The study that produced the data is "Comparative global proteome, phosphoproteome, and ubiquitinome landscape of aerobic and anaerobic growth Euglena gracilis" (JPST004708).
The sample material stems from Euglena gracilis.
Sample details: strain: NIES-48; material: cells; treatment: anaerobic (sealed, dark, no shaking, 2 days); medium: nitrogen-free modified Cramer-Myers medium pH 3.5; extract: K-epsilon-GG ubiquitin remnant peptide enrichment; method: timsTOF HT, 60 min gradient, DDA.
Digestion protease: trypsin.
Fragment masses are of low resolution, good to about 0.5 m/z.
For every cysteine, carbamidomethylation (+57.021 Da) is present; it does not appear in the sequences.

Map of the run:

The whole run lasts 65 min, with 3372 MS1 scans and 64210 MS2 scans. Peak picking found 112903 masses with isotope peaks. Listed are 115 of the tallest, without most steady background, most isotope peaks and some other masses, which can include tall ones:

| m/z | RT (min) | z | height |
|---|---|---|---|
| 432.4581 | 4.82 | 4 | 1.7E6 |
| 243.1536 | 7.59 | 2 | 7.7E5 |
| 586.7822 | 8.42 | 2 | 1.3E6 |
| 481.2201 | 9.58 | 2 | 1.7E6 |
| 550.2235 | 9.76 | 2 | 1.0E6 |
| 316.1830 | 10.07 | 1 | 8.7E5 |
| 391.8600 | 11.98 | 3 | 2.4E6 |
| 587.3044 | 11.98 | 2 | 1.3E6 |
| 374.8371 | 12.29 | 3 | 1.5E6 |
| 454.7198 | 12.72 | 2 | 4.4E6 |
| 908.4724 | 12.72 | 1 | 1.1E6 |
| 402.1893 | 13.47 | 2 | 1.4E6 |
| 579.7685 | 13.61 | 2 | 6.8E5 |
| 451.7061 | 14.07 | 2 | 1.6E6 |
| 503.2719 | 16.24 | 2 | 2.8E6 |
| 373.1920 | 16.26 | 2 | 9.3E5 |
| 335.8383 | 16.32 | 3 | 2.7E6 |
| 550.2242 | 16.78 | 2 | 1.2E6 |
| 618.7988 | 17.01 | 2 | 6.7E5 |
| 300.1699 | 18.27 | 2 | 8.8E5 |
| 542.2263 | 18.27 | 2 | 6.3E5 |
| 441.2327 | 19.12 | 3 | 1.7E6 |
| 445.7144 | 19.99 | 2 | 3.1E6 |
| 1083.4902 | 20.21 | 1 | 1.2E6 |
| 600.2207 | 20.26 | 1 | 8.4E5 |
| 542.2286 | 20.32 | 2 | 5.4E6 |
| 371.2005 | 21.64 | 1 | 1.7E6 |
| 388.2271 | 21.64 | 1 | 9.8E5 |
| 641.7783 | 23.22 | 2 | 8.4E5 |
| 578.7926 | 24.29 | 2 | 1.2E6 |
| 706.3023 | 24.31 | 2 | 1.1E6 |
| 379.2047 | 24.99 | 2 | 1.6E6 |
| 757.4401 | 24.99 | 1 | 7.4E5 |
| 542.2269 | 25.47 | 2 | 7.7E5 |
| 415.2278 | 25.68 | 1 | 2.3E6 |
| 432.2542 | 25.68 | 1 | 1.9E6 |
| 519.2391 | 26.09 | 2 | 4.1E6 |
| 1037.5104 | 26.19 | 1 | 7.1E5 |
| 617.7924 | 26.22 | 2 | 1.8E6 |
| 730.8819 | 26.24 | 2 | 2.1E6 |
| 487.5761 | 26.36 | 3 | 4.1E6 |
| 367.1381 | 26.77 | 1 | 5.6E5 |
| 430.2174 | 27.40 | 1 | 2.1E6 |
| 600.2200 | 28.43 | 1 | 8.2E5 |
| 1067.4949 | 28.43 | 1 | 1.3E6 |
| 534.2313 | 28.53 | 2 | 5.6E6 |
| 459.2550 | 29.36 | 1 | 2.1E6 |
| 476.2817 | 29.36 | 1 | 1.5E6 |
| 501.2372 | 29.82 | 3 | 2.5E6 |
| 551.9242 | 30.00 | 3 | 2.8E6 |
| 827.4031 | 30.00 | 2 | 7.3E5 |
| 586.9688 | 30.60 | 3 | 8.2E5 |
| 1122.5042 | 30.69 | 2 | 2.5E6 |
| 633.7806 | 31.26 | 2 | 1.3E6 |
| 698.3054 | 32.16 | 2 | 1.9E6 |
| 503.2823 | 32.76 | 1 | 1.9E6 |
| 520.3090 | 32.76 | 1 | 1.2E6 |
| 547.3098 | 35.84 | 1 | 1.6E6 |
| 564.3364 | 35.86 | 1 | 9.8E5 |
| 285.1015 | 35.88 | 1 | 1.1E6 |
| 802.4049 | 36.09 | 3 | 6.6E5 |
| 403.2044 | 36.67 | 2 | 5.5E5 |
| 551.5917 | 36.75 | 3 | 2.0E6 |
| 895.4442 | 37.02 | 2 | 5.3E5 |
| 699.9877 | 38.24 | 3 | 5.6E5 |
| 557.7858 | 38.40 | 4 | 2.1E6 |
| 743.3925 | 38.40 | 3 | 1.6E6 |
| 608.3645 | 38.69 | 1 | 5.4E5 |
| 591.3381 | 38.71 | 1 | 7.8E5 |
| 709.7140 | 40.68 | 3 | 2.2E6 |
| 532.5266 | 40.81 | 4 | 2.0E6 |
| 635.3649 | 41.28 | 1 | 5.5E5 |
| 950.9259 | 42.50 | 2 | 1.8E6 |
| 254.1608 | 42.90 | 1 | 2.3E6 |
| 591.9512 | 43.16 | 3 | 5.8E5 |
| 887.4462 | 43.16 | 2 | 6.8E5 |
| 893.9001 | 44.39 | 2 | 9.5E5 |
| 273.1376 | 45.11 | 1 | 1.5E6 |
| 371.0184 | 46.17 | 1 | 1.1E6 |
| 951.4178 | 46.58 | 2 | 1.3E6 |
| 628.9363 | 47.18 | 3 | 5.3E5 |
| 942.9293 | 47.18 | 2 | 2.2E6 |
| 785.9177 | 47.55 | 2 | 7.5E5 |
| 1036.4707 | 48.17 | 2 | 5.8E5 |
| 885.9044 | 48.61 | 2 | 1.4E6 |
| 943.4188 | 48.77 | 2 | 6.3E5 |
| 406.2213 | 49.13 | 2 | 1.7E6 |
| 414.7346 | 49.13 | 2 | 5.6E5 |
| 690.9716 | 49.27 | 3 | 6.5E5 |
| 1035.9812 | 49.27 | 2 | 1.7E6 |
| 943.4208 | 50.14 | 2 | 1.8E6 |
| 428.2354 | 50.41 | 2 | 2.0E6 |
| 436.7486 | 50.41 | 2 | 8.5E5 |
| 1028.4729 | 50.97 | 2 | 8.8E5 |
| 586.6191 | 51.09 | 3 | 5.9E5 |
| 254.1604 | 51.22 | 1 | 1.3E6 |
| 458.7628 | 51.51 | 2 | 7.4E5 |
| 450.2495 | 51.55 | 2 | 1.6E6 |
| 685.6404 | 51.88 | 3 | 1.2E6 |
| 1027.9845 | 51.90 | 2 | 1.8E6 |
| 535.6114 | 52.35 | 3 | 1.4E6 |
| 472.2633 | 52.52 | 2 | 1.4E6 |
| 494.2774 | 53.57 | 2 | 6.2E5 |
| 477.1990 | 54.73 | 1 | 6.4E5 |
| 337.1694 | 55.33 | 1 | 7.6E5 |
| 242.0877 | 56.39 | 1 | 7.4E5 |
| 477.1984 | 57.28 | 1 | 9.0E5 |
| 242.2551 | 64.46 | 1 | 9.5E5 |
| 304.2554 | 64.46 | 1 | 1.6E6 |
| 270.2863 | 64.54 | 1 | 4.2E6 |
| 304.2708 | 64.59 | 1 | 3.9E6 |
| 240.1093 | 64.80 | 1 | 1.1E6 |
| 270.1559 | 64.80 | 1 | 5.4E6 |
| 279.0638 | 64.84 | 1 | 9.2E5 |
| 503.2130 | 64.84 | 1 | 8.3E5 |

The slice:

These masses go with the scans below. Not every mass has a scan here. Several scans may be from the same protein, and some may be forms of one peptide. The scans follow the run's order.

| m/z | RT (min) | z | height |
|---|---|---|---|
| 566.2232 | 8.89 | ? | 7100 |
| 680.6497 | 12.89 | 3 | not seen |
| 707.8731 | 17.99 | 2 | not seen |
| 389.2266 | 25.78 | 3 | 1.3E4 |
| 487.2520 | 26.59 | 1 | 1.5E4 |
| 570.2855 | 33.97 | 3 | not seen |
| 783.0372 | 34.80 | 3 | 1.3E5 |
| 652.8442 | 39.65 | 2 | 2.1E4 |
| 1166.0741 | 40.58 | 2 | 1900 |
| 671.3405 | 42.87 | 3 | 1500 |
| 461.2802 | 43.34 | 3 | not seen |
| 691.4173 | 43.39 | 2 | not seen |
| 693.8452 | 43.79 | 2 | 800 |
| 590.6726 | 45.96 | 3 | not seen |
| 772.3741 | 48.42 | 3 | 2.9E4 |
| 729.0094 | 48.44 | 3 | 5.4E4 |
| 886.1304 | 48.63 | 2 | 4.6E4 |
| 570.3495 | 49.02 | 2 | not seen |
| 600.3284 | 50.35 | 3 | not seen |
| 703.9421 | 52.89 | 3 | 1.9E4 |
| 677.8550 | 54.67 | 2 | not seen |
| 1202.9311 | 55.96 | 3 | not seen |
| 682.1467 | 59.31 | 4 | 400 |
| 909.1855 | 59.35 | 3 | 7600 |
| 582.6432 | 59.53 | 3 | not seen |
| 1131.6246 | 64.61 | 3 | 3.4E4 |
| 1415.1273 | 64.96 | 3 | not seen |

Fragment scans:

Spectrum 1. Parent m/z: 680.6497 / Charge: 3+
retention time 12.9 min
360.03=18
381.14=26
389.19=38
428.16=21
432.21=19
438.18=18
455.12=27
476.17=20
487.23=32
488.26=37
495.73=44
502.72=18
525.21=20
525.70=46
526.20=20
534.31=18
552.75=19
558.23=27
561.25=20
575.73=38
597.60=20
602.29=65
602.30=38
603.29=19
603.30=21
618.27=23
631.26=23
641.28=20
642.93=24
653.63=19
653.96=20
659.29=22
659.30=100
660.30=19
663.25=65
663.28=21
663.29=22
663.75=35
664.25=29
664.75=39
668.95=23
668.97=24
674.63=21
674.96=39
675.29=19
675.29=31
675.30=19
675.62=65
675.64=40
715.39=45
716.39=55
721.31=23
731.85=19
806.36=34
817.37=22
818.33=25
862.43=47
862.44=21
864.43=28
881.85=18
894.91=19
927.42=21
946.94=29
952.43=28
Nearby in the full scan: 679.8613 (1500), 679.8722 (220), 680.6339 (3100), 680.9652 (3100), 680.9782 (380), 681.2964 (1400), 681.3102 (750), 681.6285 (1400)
Annotation: 389.19: y3 | 488.26: y4 | 495.73: y8^2 | 525.70: b8^2 | 561.25: b4-17 | 602.29: y5 | 618.27: y10^2 | 663.25: b10^2 | 674.96: p-18^3 | 715.39: y6 | 731.85: y12^2 | 806.36: b6 | 862.43: y7 | 946.94: y15^2
Possible peptides: {"M(ox)STK(gg)EVDEQM(ox)LNVQNK": "high"}
Protein: Tubulin beta chain (TUBB, P12457, Euglena gracilis)

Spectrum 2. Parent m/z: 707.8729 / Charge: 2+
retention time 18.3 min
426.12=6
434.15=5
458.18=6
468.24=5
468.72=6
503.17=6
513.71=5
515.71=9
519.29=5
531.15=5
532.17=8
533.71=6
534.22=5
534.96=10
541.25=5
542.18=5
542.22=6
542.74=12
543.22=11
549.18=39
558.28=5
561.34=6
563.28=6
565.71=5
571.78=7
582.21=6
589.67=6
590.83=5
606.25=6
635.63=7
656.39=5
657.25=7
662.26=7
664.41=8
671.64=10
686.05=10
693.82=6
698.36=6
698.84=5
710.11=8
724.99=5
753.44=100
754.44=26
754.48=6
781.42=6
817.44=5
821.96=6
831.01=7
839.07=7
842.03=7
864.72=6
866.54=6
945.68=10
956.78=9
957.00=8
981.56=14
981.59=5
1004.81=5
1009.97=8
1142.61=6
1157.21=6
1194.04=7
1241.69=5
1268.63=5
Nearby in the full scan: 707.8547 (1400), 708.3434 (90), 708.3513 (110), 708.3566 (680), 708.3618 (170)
Annotation: 434.15: b4 | 531.15: b5-18 | 549.18: b5 | 656.39: y5 | 662.26: b6 | 753.44: y6 | 754.44: y6 M+1 | 866.54: y7 | 981.56: y8 | 1268.63: b11
Possible peptides: {"SSVCDIPPK(gg)GLK": "high"}
Protein: Tubulin beta chain (TUBB, P12457, Euglena gracilis)

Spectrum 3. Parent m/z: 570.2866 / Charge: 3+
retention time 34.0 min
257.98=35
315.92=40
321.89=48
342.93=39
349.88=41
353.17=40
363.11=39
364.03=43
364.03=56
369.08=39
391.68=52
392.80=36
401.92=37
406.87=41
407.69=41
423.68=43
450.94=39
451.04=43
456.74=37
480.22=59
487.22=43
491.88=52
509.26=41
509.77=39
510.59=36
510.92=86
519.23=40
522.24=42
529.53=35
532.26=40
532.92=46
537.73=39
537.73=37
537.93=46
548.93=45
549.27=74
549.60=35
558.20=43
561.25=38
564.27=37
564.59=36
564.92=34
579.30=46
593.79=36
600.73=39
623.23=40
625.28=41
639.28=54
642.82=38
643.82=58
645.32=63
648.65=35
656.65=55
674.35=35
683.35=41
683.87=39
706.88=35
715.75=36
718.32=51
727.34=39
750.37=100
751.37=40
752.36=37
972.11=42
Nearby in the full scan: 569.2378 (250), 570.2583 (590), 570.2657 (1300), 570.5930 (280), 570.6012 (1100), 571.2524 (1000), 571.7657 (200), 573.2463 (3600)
Annotation: 480.22: y7^2 | 522.24: b5 | 537.93: y8^2 | 564.59: p-18^3 | 643.82: y10^2 | 750.37: b7 | 751.37: b7 M+1
Possible peptides: {"DGIHVLDLHM(ox)TWQK": "fairly high"}
Protein: Small ribosomal subunit protein uS2 (A0A7L5NSZ5, Euglena gracilis)

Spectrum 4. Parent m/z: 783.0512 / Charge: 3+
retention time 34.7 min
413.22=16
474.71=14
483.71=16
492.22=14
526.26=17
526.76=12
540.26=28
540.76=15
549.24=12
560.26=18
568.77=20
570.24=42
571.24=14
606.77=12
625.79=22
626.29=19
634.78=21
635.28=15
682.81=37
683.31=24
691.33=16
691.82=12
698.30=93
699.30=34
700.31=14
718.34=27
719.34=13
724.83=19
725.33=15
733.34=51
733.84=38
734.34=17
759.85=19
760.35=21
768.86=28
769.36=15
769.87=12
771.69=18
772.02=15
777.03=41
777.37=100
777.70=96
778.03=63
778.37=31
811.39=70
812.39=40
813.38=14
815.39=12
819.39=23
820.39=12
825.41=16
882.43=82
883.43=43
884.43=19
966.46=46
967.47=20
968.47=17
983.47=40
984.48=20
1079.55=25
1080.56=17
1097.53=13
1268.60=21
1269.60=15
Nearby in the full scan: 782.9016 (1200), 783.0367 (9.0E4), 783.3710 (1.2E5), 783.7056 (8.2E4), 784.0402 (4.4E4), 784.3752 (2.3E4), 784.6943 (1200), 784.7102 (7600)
Annotation: 413.22: b3 | 483.71: b8^2 | 492.22: y8^2 | 540.26: b9^2 | 549.24: y9^2 | 560.26: b4 | 568.77: b10^2 | 570.24: y4 | 571.24: y4 M+1 | 606.77: y10^2 | 625.79: b11^2 or y11-18^2 | 634.78: y11^2 | 682.81: b12^2 | 691.33: y12^2 | 698.30: y5 | 699.30: y5 M+1 | 718.34: b6 | 719.34: b6 M+1 | 733.34: b13^2 | 759.85: b14-18^2 | 768.86: b14^2 | 777.37: p-18^3 | 811.39: y6 | 812.39: y6 M+1 | 815.39: y14^2 | 819.39: b7 | 820.39: b7 M+1 | 825.41: b15^2 | 882.43: y7 | 883.43: y7 M+1 | 966.46: b8 | 967.47: b8 M+1 | 983.47: y8 | 984.48: y8 M+1 | 1079.55: b9 | 1080.56: b9 M+1 | 1097.53: y9 | 1268.60: y11 | 1269.60: y11 M+1
Possible peptides: {"GLK(gg)M(ox)SATFIGNNTAIQEM(ox)FK": "high"}
Protein: Tubulin beta chain (TUBB, P12457, Euglena gracilis)

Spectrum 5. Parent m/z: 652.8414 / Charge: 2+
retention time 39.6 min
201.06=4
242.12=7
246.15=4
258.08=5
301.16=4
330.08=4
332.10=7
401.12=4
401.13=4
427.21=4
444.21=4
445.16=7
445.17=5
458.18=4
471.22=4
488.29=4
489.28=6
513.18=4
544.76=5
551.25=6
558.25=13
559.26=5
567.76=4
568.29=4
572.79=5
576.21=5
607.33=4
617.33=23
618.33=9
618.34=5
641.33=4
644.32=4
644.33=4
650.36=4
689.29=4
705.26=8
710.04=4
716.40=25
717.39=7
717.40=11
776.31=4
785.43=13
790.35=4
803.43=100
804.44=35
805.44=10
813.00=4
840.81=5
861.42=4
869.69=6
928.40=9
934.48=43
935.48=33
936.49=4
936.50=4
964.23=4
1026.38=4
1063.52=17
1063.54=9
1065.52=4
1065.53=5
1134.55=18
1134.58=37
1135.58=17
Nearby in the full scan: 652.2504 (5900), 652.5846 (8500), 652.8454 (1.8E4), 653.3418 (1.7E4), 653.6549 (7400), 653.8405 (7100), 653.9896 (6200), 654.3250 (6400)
Annotation: 242.12: b3 | 246.15: y2 | 471.22: y4-17 | 488.29: y4 | 567.76: y10^2 | 617.33: y5 | 618.33: y5 M+1 | 716.40: y6 | 717.39: y6 M+1 | 785.43: y7-18 | 803.43: y7 | 804.44: y7 M+1 | 928.40: b9-18 | 934.48: y8 | 935.48: y8 M+1 | 1063.52: y9 | 1134.58: y10 | 1135.58: y10 M+1
Possible peptides: {"GIAEMSVEEIVK": "high"}
Protein: Protoporphyrinogen oxidase (F5BT24, Euglena gracilis)

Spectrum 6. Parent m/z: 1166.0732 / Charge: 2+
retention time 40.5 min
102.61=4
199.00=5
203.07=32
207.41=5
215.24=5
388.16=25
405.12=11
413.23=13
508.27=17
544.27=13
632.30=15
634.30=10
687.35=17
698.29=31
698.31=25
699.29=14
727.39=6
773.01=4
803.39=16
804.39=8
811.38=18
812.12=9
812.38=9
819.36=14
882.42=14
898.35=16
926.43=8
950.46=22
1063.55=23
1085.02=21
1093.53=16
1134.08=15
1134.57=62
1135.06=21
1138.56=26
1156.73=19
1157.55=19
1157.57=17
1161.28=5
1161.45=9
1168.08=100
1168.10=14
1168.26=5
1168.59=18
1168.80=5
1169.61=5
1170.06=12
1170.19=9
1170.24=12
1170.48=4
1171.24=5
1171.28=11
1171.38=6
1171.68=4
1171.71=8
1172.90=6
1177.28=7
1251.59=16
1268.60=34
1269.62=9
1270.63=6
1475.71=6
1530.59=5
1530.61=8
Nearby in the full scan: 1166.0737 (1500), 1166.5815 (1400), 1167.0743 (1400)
Compared with scan 4, the neutral mass is about 16.00 Da lighter. Shared peaks include scan 4's b3, y5, y6, y7 and y11. Moved by the same mass: that scan's b4 to 544.27, b7 to 803.39, b8 to 950.46, b9 to 1063.55.
Annotation: 413.23: b3 | 544.27: b4 | 698.29: y5 | 803.39: b7 | 804.39: b7 M+1 | 811.38: y6 | 882.42: y7 | 950.46: b8 | 1063.55: b9 | 1251.59: y11-17 | 1268.60: y11 | 1269.62: y11 M+1
Possible peptides: {"GLK(gg)MSATFIGNNTAIQEM(ox)FK": "fairly high"}
Protein: Tubulin beta chain (TUBB, P12457, Euglena gracilis)

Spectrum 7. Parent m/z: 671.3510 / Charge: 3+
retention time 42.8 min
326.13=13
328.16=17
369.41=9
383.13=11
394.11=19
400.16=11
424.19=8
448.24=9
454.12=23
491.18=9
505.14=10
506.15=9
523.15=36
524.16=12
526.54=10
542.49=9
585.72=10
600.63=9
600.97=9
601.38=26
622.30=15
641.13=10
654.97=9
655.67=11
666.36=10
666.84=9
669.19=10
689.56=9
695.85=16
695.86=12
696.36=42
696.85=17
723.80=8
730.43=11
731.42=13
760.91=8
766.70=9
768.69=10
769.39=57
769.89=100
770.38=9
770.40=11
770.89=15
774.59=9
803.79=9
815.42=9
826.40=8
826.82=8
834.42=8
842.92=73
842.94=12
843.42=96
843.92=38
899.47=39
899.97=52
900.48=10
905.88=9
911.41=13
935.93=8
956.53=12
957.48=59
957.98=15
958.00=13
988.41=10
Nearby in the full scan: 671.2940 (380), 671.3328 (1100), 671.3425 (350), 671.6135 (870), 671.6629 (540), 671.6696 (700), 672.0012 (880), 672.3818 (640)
Annotation: 328.16: b3 | 601.38: y4 | 622.30: b5 | 696.36: y10^2 | 730.43: y5 | 769.89: y11^2 | 843.42: y12^2 | 899.97: y13^2 | 956.53: y7 | 957.48: y14^2
Possible peptides: {"VDLFFYRDPEEVLK(gg)K": "fairly high"}
Protein: Small ribosomal subunit protein uS2 (A0A7L5NSZ5, Euglena gracilis)

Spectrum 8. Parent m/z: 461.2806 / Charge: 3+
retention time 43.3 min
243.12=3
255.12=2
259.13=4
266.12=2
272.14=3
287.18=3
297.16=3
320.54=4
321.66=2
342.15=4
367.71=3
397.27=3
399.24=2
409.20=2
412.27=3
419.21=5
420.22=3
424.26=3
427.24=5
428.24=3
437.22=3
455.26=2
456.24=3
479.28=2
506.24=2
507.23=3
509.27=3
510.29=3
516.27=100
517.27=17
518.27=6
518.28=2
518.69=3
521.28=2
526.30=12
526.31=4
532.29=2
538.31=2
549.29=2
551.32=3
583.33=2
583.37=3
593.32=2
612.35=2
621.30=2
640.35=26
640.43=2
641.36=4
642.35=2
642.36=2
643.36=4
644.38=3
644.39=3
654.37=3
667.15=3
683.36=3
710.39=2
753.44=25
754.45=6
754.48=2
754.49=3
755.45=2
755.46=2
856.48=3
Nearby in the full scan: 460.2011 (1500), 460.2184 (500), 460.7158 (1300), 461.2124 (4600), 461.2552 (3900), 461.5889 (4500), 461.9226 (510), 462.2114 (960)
Annotation: 272.14: y2 | 399.24: a3 | 409.20: b3-18 | 419.21: y3 | 427.24: b3 | 516.27: y4 | 517.27: y4 M+1 | 526.30: b4 | 640.35: b5 | 753.44: b6 | 754.45: b6 M+1 | 856.48: y7
Possible peptides: {"K(gg)LAVNLIPFPR": "high"}
Protein: Tubulin beta chain (TUBB, P12457, Euglena gracilis)

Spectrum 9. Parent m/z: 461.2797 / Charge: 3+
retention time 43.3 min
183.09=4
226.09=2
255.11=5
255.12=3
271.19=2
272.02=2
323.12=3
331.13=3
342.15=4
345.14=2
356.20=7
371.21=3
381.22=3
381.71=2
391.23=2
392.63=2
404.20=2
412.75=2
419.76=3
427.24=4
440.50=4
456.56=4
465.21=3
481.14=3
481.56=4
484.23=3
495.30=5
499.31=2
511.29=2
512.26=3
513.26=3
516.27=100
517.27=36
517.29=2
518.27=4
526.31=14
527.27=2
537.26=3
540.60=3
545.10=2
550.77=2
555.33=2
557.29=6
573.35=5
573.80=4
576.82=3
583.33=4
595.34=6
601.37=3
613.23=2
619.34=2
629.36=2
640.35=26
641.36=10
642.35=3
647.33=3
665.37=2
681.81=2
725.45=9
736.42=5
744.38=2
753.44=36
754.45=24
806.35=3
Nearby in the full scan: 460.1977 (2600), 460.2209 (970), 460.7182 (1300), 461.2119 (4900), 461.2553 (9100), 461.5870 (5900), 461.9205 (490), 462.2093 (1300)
Same precursor as scan 8 and at about the same time. Recurring here: scan 8's b3, b4, b5, b6 and y4.
Annotation: 356.20: b2 | 427.24: b3 | 516.27: y4 | 517.27: y4 M+1 | 526.31: b4 | 527.27: b4 M+1 | 629.36: y5 | 640.35: b5 | 641.36: b5 M+1 | 725.45: y6-17 or a6 | 753.44: b6
Possible peptides: {"K(gg)LAVNLIPFPR": "high"}
Protein: Tubulin beta chain (TUBB, P12457, Euglena gracilis)

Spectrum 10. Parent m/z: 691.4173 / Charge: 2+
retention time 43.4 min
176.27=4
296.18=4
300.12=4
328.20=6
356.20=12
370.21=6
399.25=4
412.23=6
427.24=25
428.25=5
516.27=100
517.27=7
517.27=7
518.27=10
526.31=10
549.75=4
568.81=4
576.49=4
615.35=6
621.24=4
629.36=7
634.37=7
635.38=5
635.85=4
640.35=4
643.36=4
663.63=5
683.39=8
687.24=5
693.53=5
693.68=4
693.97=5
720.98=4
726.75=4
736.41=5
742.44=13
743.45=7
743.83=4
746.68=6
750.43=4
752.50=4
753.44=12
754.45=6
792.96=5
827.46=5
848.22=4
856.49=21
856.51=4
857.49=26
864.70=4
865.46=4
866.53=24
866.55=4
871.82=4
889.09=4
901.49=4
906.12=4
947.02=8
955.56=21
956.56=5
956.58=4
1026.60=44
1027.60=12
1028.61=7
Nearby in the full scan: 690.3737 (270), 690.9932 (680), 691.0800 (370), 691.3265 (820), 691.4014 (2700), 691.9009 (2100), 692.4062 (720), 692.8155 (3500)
Same neutral mass as scan 8, in a different charge state and at about the same time. Recurring here: scan 8's b3, b4, b5, b6, y4 and y7.
Annotation: 328.20: a2 | 356.20: b2 | 399.25: a3 | 427.24: b3 | 428.25: b3 M+1 | 516.27: y4 | 517.27: y4 M+1 | 526.31: b4 | 629.36: y5 | 640.35: b5 | 736.41: b6-17 | 742.44: y6 | 743.45: y6 M+1 | 753.44: b6 | 754.45: b6 M+1 | 856.49: y7 | 866.53: b7 | 955.56: y8 | 956.56: y8 M+1 | 1026.60: y9 | 1027.60: y9 M+1
Possible peptides: {"K(gg)LAVNLIPFPR": "high"}
Protein: Tubulin beta chain (TUBB, P12457, Euglena gracilis)

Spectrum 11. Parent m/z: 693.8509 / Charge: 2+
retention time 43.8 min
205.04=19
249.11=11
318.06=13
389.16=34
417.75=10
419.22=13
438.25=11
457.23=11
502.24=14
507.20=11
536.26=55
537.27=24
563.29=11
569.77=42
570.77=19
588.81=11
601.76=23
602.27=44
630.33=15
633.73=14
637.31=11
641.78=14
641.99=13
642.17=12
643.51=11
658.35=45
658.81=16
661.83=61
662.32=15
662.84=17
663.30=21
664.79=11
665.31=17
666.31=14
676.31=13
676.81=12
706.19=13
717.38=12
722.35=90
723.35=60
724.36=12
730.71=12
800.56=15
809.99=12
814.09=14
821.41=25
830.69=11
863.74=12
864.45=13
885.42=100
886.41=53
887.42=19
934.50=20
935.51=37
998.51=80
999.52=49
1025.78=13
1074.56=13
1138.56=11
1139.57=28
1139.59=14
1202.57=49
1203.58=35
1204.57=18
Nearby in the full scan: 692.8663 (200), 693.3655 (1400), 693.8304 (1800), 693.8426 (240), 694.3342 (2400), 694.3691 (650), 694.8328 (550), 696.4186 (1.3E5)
Annotation: 389.16: b4 or y3 | 502.24: b5 | 536.26: y4 | 537.27: y4 M+1 | 602.27: y9^2 | 637.31: a6 | 658.35: y10^2 | 665.31: b6 | 722.35: y5 | 885.42: y6 | 886.41: y6 M+1 | 998.51: y7 | 999.52: y7 M+1 | 1202.57: y9 | 1203.58: y9 M+1
Possible peptides: {"AIGM(ox)LYWM(ox)LTR": "high"}
Protein: Small ribosomal subunit protein uS2 (A0A7L5NSZ5, Euglena gracilis)

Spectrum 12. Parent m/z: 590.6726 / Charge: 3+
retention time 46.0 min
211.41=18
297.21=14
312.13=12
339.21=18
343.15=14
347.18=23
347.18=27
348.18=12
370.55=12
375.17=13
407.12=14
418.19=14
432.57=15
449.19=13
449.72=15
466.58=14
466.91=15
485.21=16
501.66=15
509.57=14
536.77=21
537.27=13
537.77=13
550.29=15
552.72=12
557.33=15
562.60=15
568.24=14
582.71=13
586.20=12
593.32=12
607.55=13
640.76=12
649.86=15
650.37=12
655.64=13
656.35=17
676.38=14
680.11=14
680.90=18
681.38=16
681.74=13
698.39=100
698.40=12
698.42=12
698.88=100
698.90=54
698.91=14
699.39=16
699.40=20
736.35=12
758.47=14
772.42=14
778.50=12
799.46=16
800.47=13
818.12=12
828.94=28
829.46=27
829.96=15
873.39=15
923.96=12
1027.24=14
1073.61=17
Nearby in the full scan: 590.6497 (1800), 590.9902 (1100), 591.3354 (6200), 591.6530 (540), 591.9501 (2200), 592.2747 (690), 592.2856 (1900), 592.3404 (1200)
Annotation: 537.27: y9^2 or b10^2 | 650.37: y11^2 | 680.90: b7-18 or y6-18 | 698.39: y12^2 or y6 | 772.42: y13^2 | 829.46: y15^2
Possible peptides: {"LGGFPLICITGQKPIR": "fairly high"}
Protein: 2-oxoglutarate decarboxylase (2-ogdc, A0A2Z5WHY1, Euglena gracilis)

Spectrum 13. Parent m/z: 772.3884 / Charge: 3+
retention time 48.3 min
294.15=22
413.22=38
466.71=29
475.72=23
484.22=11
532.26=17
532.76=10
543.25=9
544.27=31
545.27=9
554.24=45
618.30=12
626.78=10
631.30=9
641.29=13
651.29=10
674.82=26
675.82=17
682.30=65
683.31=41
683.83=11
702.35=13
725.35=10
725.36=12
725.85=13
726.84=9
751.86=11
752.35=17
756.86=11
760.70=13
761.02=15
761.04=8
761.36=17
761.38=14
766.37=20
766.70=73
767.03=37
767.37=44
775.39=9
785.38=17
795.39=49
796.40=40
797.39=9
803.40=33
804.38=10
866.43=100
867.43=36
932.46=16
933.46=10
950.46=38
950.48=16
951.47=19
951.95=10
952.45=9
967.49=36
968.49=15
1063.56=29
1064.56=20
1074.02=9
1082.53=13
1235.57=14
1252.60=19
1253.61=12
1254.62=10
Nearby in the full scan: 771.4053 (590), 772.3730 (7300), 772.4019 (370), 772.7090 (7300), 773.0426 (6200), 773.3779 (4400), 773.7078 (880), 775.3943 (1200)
Compared with scan 6, this peptide measures about 15.99 Da lighter. Shared peaks include scan 6's b3, b4, b7, b8 and b9. Shifted by that mass: scan 6's y5 to 682.30, y6 to 795.39, y7 to 866.43, y11 to 1252.60.
Annotation: 294.15: y2 | 413.22: b3 | 475.72: b8^2 | 484.22: y8^2 | 532.26: b9^2 | 544.27: b4 | 545.27: b4 M+1 | 554.24: y4 | 626.78: y11^2 | 631.30: b5 | 682.30: y5 | 683.83: y12^2 | 702.35: b6 | 725.85: b13^2 | 751.86: b14-18^2 | 756.86: y13^2 | 761.36: b14^2 | 766.70: p-18^3 | 775.39: a7 | 785.38: b7-18 | 795.39: y6 | 803.40: b7 | 804.38: b7 M+1 | 866.43: y7 | 867.43: y7 M+1 | 932.46: b8-18 | 950.46: b8 | 951.95: y17^2 | 967.49: y8 | 968.49: y8 M+1 | 1063.56: b9 | 1064.56: b9 M+1 | 1235.57: y11-17 | 1252.60: y11 | 1253.61: y11 M+1
Possible peptides: {"GLK(gg)MSATFIGNNTAIQEMFK": "high"}
Protein: Tubulin beta chain (TUBB, P12457, Euglena gracilis)

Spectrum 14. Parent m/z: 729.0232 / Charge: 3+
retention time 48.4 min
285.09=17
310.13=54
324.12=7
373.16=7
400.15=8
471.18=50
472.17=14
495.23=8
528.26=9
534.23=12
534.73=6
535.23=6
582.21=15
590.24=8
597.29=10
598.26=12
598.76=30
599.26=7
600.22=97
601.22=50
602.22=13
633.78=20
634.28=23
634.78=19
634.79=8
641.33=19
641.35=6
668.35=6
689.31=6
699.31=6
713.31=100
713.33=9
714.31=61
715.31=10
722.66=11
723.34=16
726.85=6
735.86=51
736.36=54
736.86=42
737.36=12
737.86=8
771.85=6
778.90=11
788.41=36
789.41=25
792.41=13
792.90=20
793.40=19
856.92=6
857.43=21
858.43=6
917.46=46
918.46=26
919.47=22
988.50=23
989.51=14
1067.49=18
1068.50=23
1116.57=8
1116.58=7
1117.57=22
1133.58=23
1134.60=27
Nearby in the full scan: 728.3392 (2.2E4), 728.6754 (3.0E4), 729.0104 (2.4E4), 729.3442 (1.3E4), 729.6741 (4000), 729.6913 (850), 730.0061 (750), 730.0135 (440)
Annotation: no ion series assigned
Possible peptides: no confident match

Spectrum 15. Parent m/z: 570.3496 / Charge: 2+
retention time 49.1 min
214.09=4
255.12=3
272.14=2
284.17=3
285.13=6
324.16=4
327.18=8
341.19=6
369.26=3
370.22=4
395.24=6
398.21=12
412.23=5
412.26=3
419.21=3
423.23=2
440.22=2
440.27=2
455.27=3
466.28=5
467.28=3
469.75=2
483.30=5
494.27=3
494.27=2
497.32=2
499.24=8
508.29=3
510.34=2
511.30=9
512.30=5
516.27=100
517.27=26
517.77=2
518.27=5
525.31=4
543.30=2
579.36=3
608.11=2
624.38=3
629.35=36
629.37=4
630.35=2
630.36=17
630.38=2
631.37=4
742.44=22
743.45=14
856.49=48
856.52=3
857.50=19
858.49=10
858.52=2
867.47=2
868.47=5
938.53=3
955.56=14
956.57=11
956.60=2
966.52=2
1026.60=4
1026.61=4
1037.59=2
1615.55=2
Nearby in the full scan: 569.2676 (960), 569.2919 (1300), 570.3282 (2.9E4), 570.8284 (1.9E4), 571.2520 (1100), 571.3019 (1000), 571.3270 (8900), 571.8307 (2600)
Relative to scan 9, this peptide measures about 242.13 Da lighter. Shared peaks include scan 9's y4 and y5. Moved by the same mass: that scan's b4 to 284.17 (b3 here), b5 to 398.21 (b4 here), b6 to 511.30 (b5 here).
Annotation: 255.12: y2-17 | 272.14: y2 | 284.17: b3 | 370.22: a4 | 398.21: b4 | 419.21: y3 | 483.30: a5 | 494.27: b5-17 | 499.24: y4-17 | 511.30: b5 | 516.27: y4 | 517.27: y4 M+1 | 624.38: b6 | 629.35: y5 | 742.44: y6 | 856.49: y7 | 868.47: b8 | 938.53: y8-17 | 955.56: y8 | 1026.60: y9
Possible peptides: {"LAVNLIPFPR": "high"}
Protein: Tubulin beta chain (TUBB, P12457, Euglena gracilis)

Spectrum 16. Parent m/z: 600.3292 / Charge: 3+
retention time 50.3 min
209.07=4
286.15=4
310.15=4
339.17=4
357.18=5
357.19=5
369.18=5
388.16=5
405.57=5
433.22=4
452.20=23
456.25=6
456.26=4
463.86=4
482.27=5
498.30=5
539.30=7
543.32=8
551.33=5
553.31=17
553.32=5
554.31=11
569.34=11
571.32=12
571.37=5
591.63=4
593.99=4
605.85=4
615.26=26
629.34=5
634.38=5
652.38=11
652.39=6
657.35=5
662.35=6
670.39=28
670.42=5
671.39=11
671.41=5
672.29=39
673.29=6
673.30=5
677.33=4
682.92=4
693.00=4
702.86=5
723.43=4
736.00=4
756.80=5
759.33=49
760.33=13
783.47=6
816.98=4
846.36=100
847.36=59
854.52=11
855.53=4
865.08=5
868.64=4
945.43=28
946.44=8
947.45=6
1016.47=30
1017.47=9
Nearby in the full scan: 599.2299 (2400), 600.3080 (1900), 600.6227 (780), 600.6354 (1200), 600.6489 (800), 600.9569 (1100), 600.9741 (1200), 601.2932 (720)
Annotation: 286.15: b3 | 369.18: b4-18 | 452.20: y3 | 482.27: b5-18 | 543.32: a6 | 553.31: b6-18 | 571.32: b6 | 615.26: y4 | 652.38: b7-18 | 670.39: b7 | 672.29: y5 | 673.29: y5 M+1 | 759.33: y6 | 760.33: y6 M+1 | 783.47: b8 | 846.36: y7 | 847.36: y7 M+1 | 854.52: b9 | 855.53: b9 M+1 | 945.43: y8 | 946.44: y8 M+1 | 1016.47: y9 | 1017.47: y9 M+1
Possible peptides: {"TIATLAVIAVSSGYYNR": "high"}
Protein: Cytochrome c1, heme protein (P20114, Euglena gracilis)

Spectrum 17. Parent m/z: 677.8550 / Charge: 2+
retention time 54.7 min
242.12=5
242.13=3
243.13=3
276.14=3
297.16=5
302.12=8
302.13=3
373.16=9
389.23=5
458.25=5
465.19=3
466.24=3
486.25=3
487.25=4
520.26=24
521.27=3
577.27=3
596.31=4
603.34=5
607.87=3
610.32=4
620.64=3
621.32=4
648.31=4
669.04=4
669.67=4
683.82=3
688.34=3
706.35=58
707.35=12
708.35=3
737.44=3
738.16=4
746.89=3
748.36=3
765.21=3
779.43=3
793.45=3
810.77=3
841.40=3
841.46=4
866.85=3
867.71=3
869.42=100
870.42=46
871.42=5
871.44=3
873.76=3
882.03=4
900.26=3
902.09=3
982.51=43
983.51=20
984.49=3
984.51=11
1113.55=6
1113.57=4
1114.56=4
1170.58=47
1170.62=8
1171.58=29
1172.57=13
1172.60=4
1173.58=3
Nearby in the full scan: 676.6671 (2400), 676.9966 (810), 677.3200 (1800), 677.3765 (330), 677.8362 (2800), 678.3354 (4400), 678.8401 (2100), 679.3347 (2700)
Annotation: 242.12: b3 | 276.14: y2 | 373.16: b4 | 389.23: y3 | 458.25: a5 | 486.25: b5 | 520.26: y4 | 521.27: y4 M+1 | 621.32: a6 | 688.34: y5-18 | 706.35: y5 | 707.35: y5 M+1 | 869.42: y6 | 870.42: y6 M+1 | 982.51: y7 | 983.51: y7 M+1 | 1113.55: y8 | 1170.58: y9
Possible peptides: {"AIGMLYWMLTR": "high"}
Protein: Small ribosomal subunit protein uS2 (A0A7L5NSZ5, Euglena gracilis)

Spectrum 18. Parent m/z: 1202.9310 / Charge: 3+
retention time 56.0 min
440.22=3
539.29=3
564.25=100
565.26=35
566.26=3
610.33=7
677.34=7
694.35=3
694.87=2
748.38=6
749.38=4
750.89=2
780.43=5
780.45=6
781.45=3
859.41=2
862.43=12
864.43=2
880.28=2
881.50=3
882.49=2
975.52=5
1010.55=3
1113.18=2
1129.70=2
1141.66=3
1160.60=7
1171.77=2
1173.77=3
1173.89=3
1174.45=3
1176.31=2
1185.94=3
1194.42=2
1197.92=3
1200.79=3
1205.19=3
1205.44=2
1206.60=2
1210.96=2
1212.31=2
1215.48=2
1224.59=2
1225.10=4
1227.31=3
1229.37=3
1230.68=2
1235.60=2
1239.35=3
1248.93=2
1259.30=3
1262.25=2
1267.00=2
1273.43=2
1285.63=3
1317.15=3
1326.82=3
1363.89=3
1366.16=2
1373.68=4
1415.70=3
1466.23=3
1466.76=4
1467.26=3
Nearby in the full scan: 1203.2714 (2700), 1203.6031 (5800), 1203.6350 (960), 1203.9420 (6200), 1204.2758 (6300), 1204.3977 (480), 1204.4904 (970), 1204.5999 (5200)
Annotation: 564.25: y4 | 565.26: y4 M+1 | 862.43: b8 | 975.52: b9 | 1160.60: y9 | 1259.30: y23^2
Possible peptides: {"TMMGNTLLLDNALATMGAGLPSCIAAK(gg)LVYPER": "low"}
Protein: 2-oxoglutarate decarboxylase (2-ogdc, A0A2Z5WHY1, Euglena gracilis), if the peptide is right

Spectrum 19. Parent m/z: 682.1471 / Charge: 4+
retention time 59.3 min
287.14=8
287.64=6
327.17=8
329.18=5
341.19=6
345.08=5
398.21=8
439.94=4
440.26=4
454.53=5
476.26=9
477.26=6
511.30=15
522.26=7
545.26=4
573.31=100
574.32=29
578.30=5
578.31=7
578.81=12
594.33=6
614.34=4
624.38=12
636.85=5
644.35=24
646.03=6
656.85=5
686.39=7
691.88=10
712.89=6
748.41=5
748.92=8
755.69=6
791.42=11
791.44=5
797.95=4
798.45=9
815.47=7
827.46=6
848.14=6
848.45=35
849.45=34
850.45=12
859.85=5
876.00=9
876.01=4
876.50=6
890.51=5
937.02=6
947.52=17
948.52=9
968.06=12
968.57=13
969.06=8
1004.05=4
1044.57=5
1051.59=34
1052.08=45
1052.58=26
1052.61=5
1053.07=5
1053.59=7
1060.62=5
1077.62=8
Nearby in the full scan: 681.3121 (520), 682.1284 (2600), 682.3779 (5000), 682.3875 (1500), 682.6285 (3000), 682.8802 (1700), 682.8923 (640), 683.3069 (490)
Against scan 15, this peptide measures about 1585.87 Da heavier. Recurring here: scan 15's b4, b5 and b6.
Annotation: 287.14: y5^2 | 398.21: b4 | 476.26: y4 | 511.30: b5 | 573.31: y5 | 574.32: y5 M+1 | 624.38: b6 | 644.35: y6 | 686.39: b12^2 | 791.42: y7 | 848.45: y8 | 947.52: y9 | 968.57: b17^2 | 1052.08: y18^2 | 1060.62: y10 | 1077.62: b19^2
Possible peptides: {"LAVNLIPFPRLHFFLVGFAPLTSR": "high"}
Protein: Tubulin beta chain (TUBB, P12457, Euglena gracilis)

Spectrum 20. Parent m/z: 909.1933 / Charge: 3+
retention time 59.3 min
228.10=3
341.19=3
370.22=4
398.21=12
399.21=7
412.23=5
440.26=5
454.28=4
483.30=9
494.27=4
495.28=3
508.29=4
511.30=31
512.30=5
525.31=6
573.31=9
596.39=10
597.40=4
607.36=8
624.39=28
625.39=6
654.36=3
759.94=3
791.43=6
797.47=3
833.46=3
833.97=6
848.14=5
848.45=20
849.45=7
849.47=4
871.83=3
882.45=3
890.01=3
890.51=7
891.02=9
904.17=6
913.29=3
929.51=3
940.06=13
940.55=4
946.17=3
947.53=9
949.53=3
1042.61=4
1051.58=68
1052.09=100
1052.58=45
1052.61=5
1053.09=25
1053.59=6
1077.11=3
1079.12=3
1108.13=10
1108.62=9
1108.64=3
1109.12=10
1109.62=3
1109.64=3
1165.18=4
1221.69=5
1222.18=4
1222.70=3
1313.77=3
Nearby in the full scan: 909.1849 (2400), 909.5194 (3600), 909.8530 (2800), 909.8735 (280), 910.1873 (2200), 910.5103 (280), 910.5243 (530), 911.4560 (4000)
Same neutral mass as scan 19, in a different charge state and at about the same time. The peaks in common include scan 19's b4, b5, b6, y5, y7, y8, y9 and y18^2.
Annotation: 370.22: a4 | 398.21: b4 | 483.30: a5 or b9^2 | 494.27: b5-17 | 511.30: b5 | 512.30: b5 M+1 | 573.31: y5 | 596.39: a6 | 607.36: b6-17 | 624.39: b6 | 625.39: b6 M+1 | 759.94: b13^2 | 791.43: y7 | 833.46: b14^2 | 848.45: y8 | 849.45: y8 M+1 | 890.01: b15^2 | 940.06: b16^2 | 947.53: y9 | 1052.09: y18^2 | 1077.11: b19^2 | 1108.13: y19^2 | 1221.69: y21^2
Possible peptides: {"LAVNLIPFPRLHFFLVGFAPLTSR": "fairly high"}
Protein: Tubulin beta chain (TUBB, P12457, Euglena gracilis)

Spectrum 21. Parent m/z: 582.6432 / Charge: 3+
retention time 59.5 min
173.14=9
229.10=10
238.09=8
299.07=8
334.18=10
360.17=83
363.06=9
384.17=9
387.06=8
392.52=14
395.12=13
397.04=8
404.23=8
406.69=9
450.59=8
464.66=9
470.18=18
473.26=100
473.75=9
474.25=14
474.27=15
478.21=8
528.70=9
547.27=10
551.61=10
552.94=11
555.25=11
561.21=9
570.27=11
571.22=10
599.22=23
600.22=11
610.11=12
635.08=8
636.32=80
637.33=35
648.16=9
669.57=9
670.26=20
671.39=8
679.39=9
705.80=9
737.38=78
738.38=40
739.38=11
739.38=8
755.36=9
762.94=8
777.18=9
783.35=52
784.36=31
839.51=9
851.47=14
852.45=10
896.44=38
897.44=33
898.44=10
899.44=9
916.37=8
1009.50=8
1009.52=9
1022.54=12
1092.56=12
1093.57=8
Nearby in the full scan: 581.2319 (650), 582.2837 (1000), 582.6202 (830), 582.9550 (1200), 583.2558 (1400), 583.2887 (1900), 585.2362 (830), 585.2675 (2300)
Annotation: 229.10: y2-17 | 360.17: y4 | 473.26: y5 | 636.32: y6 | 670.26: b6 | 671.39: b6 M+1 | 737.38: y7 | 738.38: y7 M+1 | 755.36: a7 | 783.35: b7 | 784.36: b7 M+1 | 896.44: b8 | 1009.52: b9 | 1092.56: b10-18 | 1093.57: b10-18 M+1
Possible peptides: {"APEGWELLLTYIGGAR": "fairly high"}
Protein: Protoporphyrinogen oxidase (F5BT24, Euglena gracilis)

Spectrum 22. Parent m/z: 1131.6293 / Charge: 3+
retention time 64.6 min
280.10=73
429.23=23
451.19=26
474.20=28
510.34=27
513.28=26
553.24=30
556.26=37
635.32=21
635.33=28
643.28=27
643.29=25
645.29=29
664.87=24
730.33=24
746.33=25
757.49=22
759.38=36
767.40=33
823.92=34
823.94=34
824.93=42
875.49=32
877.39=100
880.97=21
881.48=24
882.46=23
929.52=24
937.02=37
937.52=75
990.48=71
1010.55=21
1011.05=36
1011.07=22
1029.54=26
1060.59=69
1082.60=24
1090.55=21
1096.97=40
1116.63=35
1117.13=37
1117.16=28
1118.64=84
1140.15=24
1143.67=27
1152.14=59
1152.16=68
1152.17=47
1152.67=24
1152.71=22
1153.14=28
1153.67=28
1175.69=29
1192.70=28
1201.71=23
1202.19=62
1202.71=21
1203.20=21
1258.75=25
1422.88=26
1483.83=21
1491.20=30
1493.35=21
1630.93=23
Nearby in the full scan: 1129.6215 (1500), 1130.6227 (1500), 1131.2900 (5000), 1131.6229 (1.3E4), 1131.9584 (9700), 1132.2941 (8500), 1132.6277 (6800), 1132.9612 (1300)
Annotation: 280.10: y2 | 451.19: b8^2 | 556.26: y4 | 643.28: y5 | 730.33: y6 | 767.40: b13^2 | 823.92: b14^2 | 877.39: y7 | 880.97: b15^2 | 937.52: b16^2 | 990.48: y8 | 1011.05: b17^2 | 1060.59: b18^2 | 1117.13: b19^2 | 1152.16: b20^2 | 1192.70: b21-18^2 | 1202.19: b21^2
Possible peptides: {"TVELNRTSLYWGLLLIFVLAVLFSSYIFN isolated at M+1": "low", "TVELN(deam)RTSLYWGLLLIFVLAVLFSSYIFN": "very low"}
Protein: Photosystem II reaction center protein L (psbL, P12228, Euglena gracilis), if the peptide is right

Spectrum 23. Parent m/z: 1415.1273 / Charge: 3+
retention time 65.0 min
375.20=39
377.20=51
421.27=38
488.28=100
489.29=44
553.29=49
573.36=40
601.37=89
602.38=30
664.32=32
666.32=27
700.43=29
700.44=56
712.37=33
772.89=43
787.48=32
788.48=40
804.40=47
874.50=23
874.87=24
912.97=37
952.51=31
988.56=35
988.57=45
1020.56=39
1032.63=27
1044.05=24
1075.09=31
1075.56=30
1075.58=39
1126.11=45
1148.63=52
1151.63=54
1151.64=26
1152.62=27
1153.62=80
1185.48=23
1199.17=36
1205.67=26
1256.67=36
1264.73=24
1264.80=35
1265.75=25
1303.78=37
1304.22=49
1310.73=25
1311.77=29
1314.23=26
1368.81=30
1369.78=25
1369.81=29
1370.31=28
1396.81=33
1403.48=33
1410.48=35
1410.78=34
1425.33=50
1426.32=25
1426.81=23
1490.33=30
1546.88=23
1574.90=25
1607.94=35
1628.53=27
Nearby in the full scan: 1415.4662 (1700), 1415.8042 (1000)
Annotation: 375.20: y3 | 488.28: y4 | 489.29: y4 M+1 | 553.29: b5 | 601.37: y5 | 602.38: y5 M+1 | 700.44: y6 | 787.48: y7 | 874.50: y8 | 952.51: b10 | 988.57: y9 | 1075.58: b20^2 | 1148.63: b21^2 | 1151.63: y10 | 1264.80: y11 | 1265.75: y11 M+1 | 1368.81: b25^2 | 1425.33: b26^2
Possible peptides: {"VLPGWGTAGIMLIFM(ox)TLFAIFLTIILEIYNSSVILDIK isolated at M+1": "medium"}
Protein: Photosystem II reaction center protein H (psbH, P31555, Euglena gracilis), if the peptide is right

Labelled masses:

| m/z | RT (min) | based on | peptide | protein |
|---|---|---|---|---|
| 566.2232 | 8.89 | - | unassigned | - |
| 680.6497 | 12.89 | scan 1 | M(ox)STK(gg)EVDEQM(ox)LNVQNK | TUBB |
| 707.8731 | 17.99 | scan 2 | SSVCDIPPK(gg)GLK | TUBB |
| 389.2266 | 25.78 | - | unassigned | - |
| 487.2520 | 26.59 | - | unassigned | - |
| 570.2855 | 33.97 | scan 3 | DGIHVLDLHM(ox)TWQK | Small ribosomal subunit protein uS2 (A0A7L5NSZ5) |
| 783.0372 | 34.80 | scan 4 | GLK(gg)M(ox)SATFIGNNTAIQEM(ox)FK | TUBB |
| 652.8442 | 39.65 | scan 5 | GIAEMSVEEIVK | Protoporphyrinogen oxidase (F5BT24) |
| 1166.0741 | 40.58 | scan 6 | GLK(gg)MSATFIGNNTAIQEM(ox)FK | TUBB |
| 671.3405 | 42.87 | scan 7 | VDLFFYRDPEEVLK(gg)K | Small ribosomal subunit protein uS2 (A0A7L5NSZ5) |
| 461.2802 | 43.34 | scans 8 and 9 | K(gg)LAVNLIPFPR | TUBB |
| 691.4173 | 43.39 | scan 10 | K(gg)LAVNLIPFPR | TUBB |
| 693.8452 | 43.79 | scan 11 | AIGM(ox)LYWM(ox)LTR | Small ribosomal subunit protein uS2 (A0A7L5NSZ5) |
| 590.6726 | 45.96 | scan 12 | LGGFPLICITGQKPIR | 2-ogdc |
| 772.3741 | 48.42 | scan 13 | GLK(gg)MSATFIGNNTAIQEMFK | TUBB |
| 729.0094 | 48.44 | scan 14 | unassigned | - |
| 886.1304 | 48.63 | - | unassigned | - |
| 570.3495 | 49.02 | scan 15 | LAVNLIPFPR | TUBB |
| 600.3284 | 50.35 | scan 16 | TIATLAVIAVSSGYYNR | Cytochrome c1, heme protein (P20114) |
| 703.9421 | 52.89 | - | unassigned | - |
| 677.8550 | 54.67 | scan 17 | AIGMLYWMLTR | Small ribosomal subunit protein uS2 (A0A7L5NSZ5) |
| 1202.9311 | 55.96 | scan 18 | TMMGNTLLLDNALATMGAGLPSCIAAK(gg)LVYPER (uncertain) | 2-ogdc, if the peptide is right |
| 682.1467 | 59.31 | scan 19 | LAVNLIPFPRLHFFLVGFAPLTSR | TUBB |
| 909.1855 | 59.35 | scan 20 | LAVNLIPFPRLHFFLVGFAPLTSR | TUBB |
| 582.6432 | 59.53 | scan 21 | APEGWELLLTYIGGAR | Protoporphyrinogen oxidase (F5BT24) |
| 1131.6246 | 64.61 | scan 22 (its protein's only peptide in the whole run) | TVELNRTSLYWGLLLIFVLAVLFSSYIFN isolated at M+1 (uncertain) | psbL, if the peptide is right (rests on one peptide) |
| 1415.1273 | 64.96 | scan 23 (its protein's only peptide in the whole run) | VLPGWGTAGIMLIFM(ox)TLFAIFLTIILEIYNSSVILDIK isolated at M+1 (uncertain) | psbH, if the peptide is right (rests on one peptide) |

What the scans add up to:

- Scans 1, 2, 4, 6, 8, 9, 10, 13, 15, 19 and 20: 6 peptides of Tubulin beta chain (TUBB, P12457, Euglena gracilis). These scans cover residues 249-273, 318-333 and 348-376 of its 442 residues.
- Scans 3, 7, 11 and 17: 3 peptides of Small ribosomal subunit protein uS2 (A0A7L5NSZ5, Euglena gracilis). These scans cover residues 44-57, 170-180 and 199-213 of its 261 residues.
- Scans 5 and 21: 2 peptides of Protoporphyrinogen oxidase (F5BT24, Euglena gracilis). These scans cover residues 297-312 and 315-326 of its 367 residues.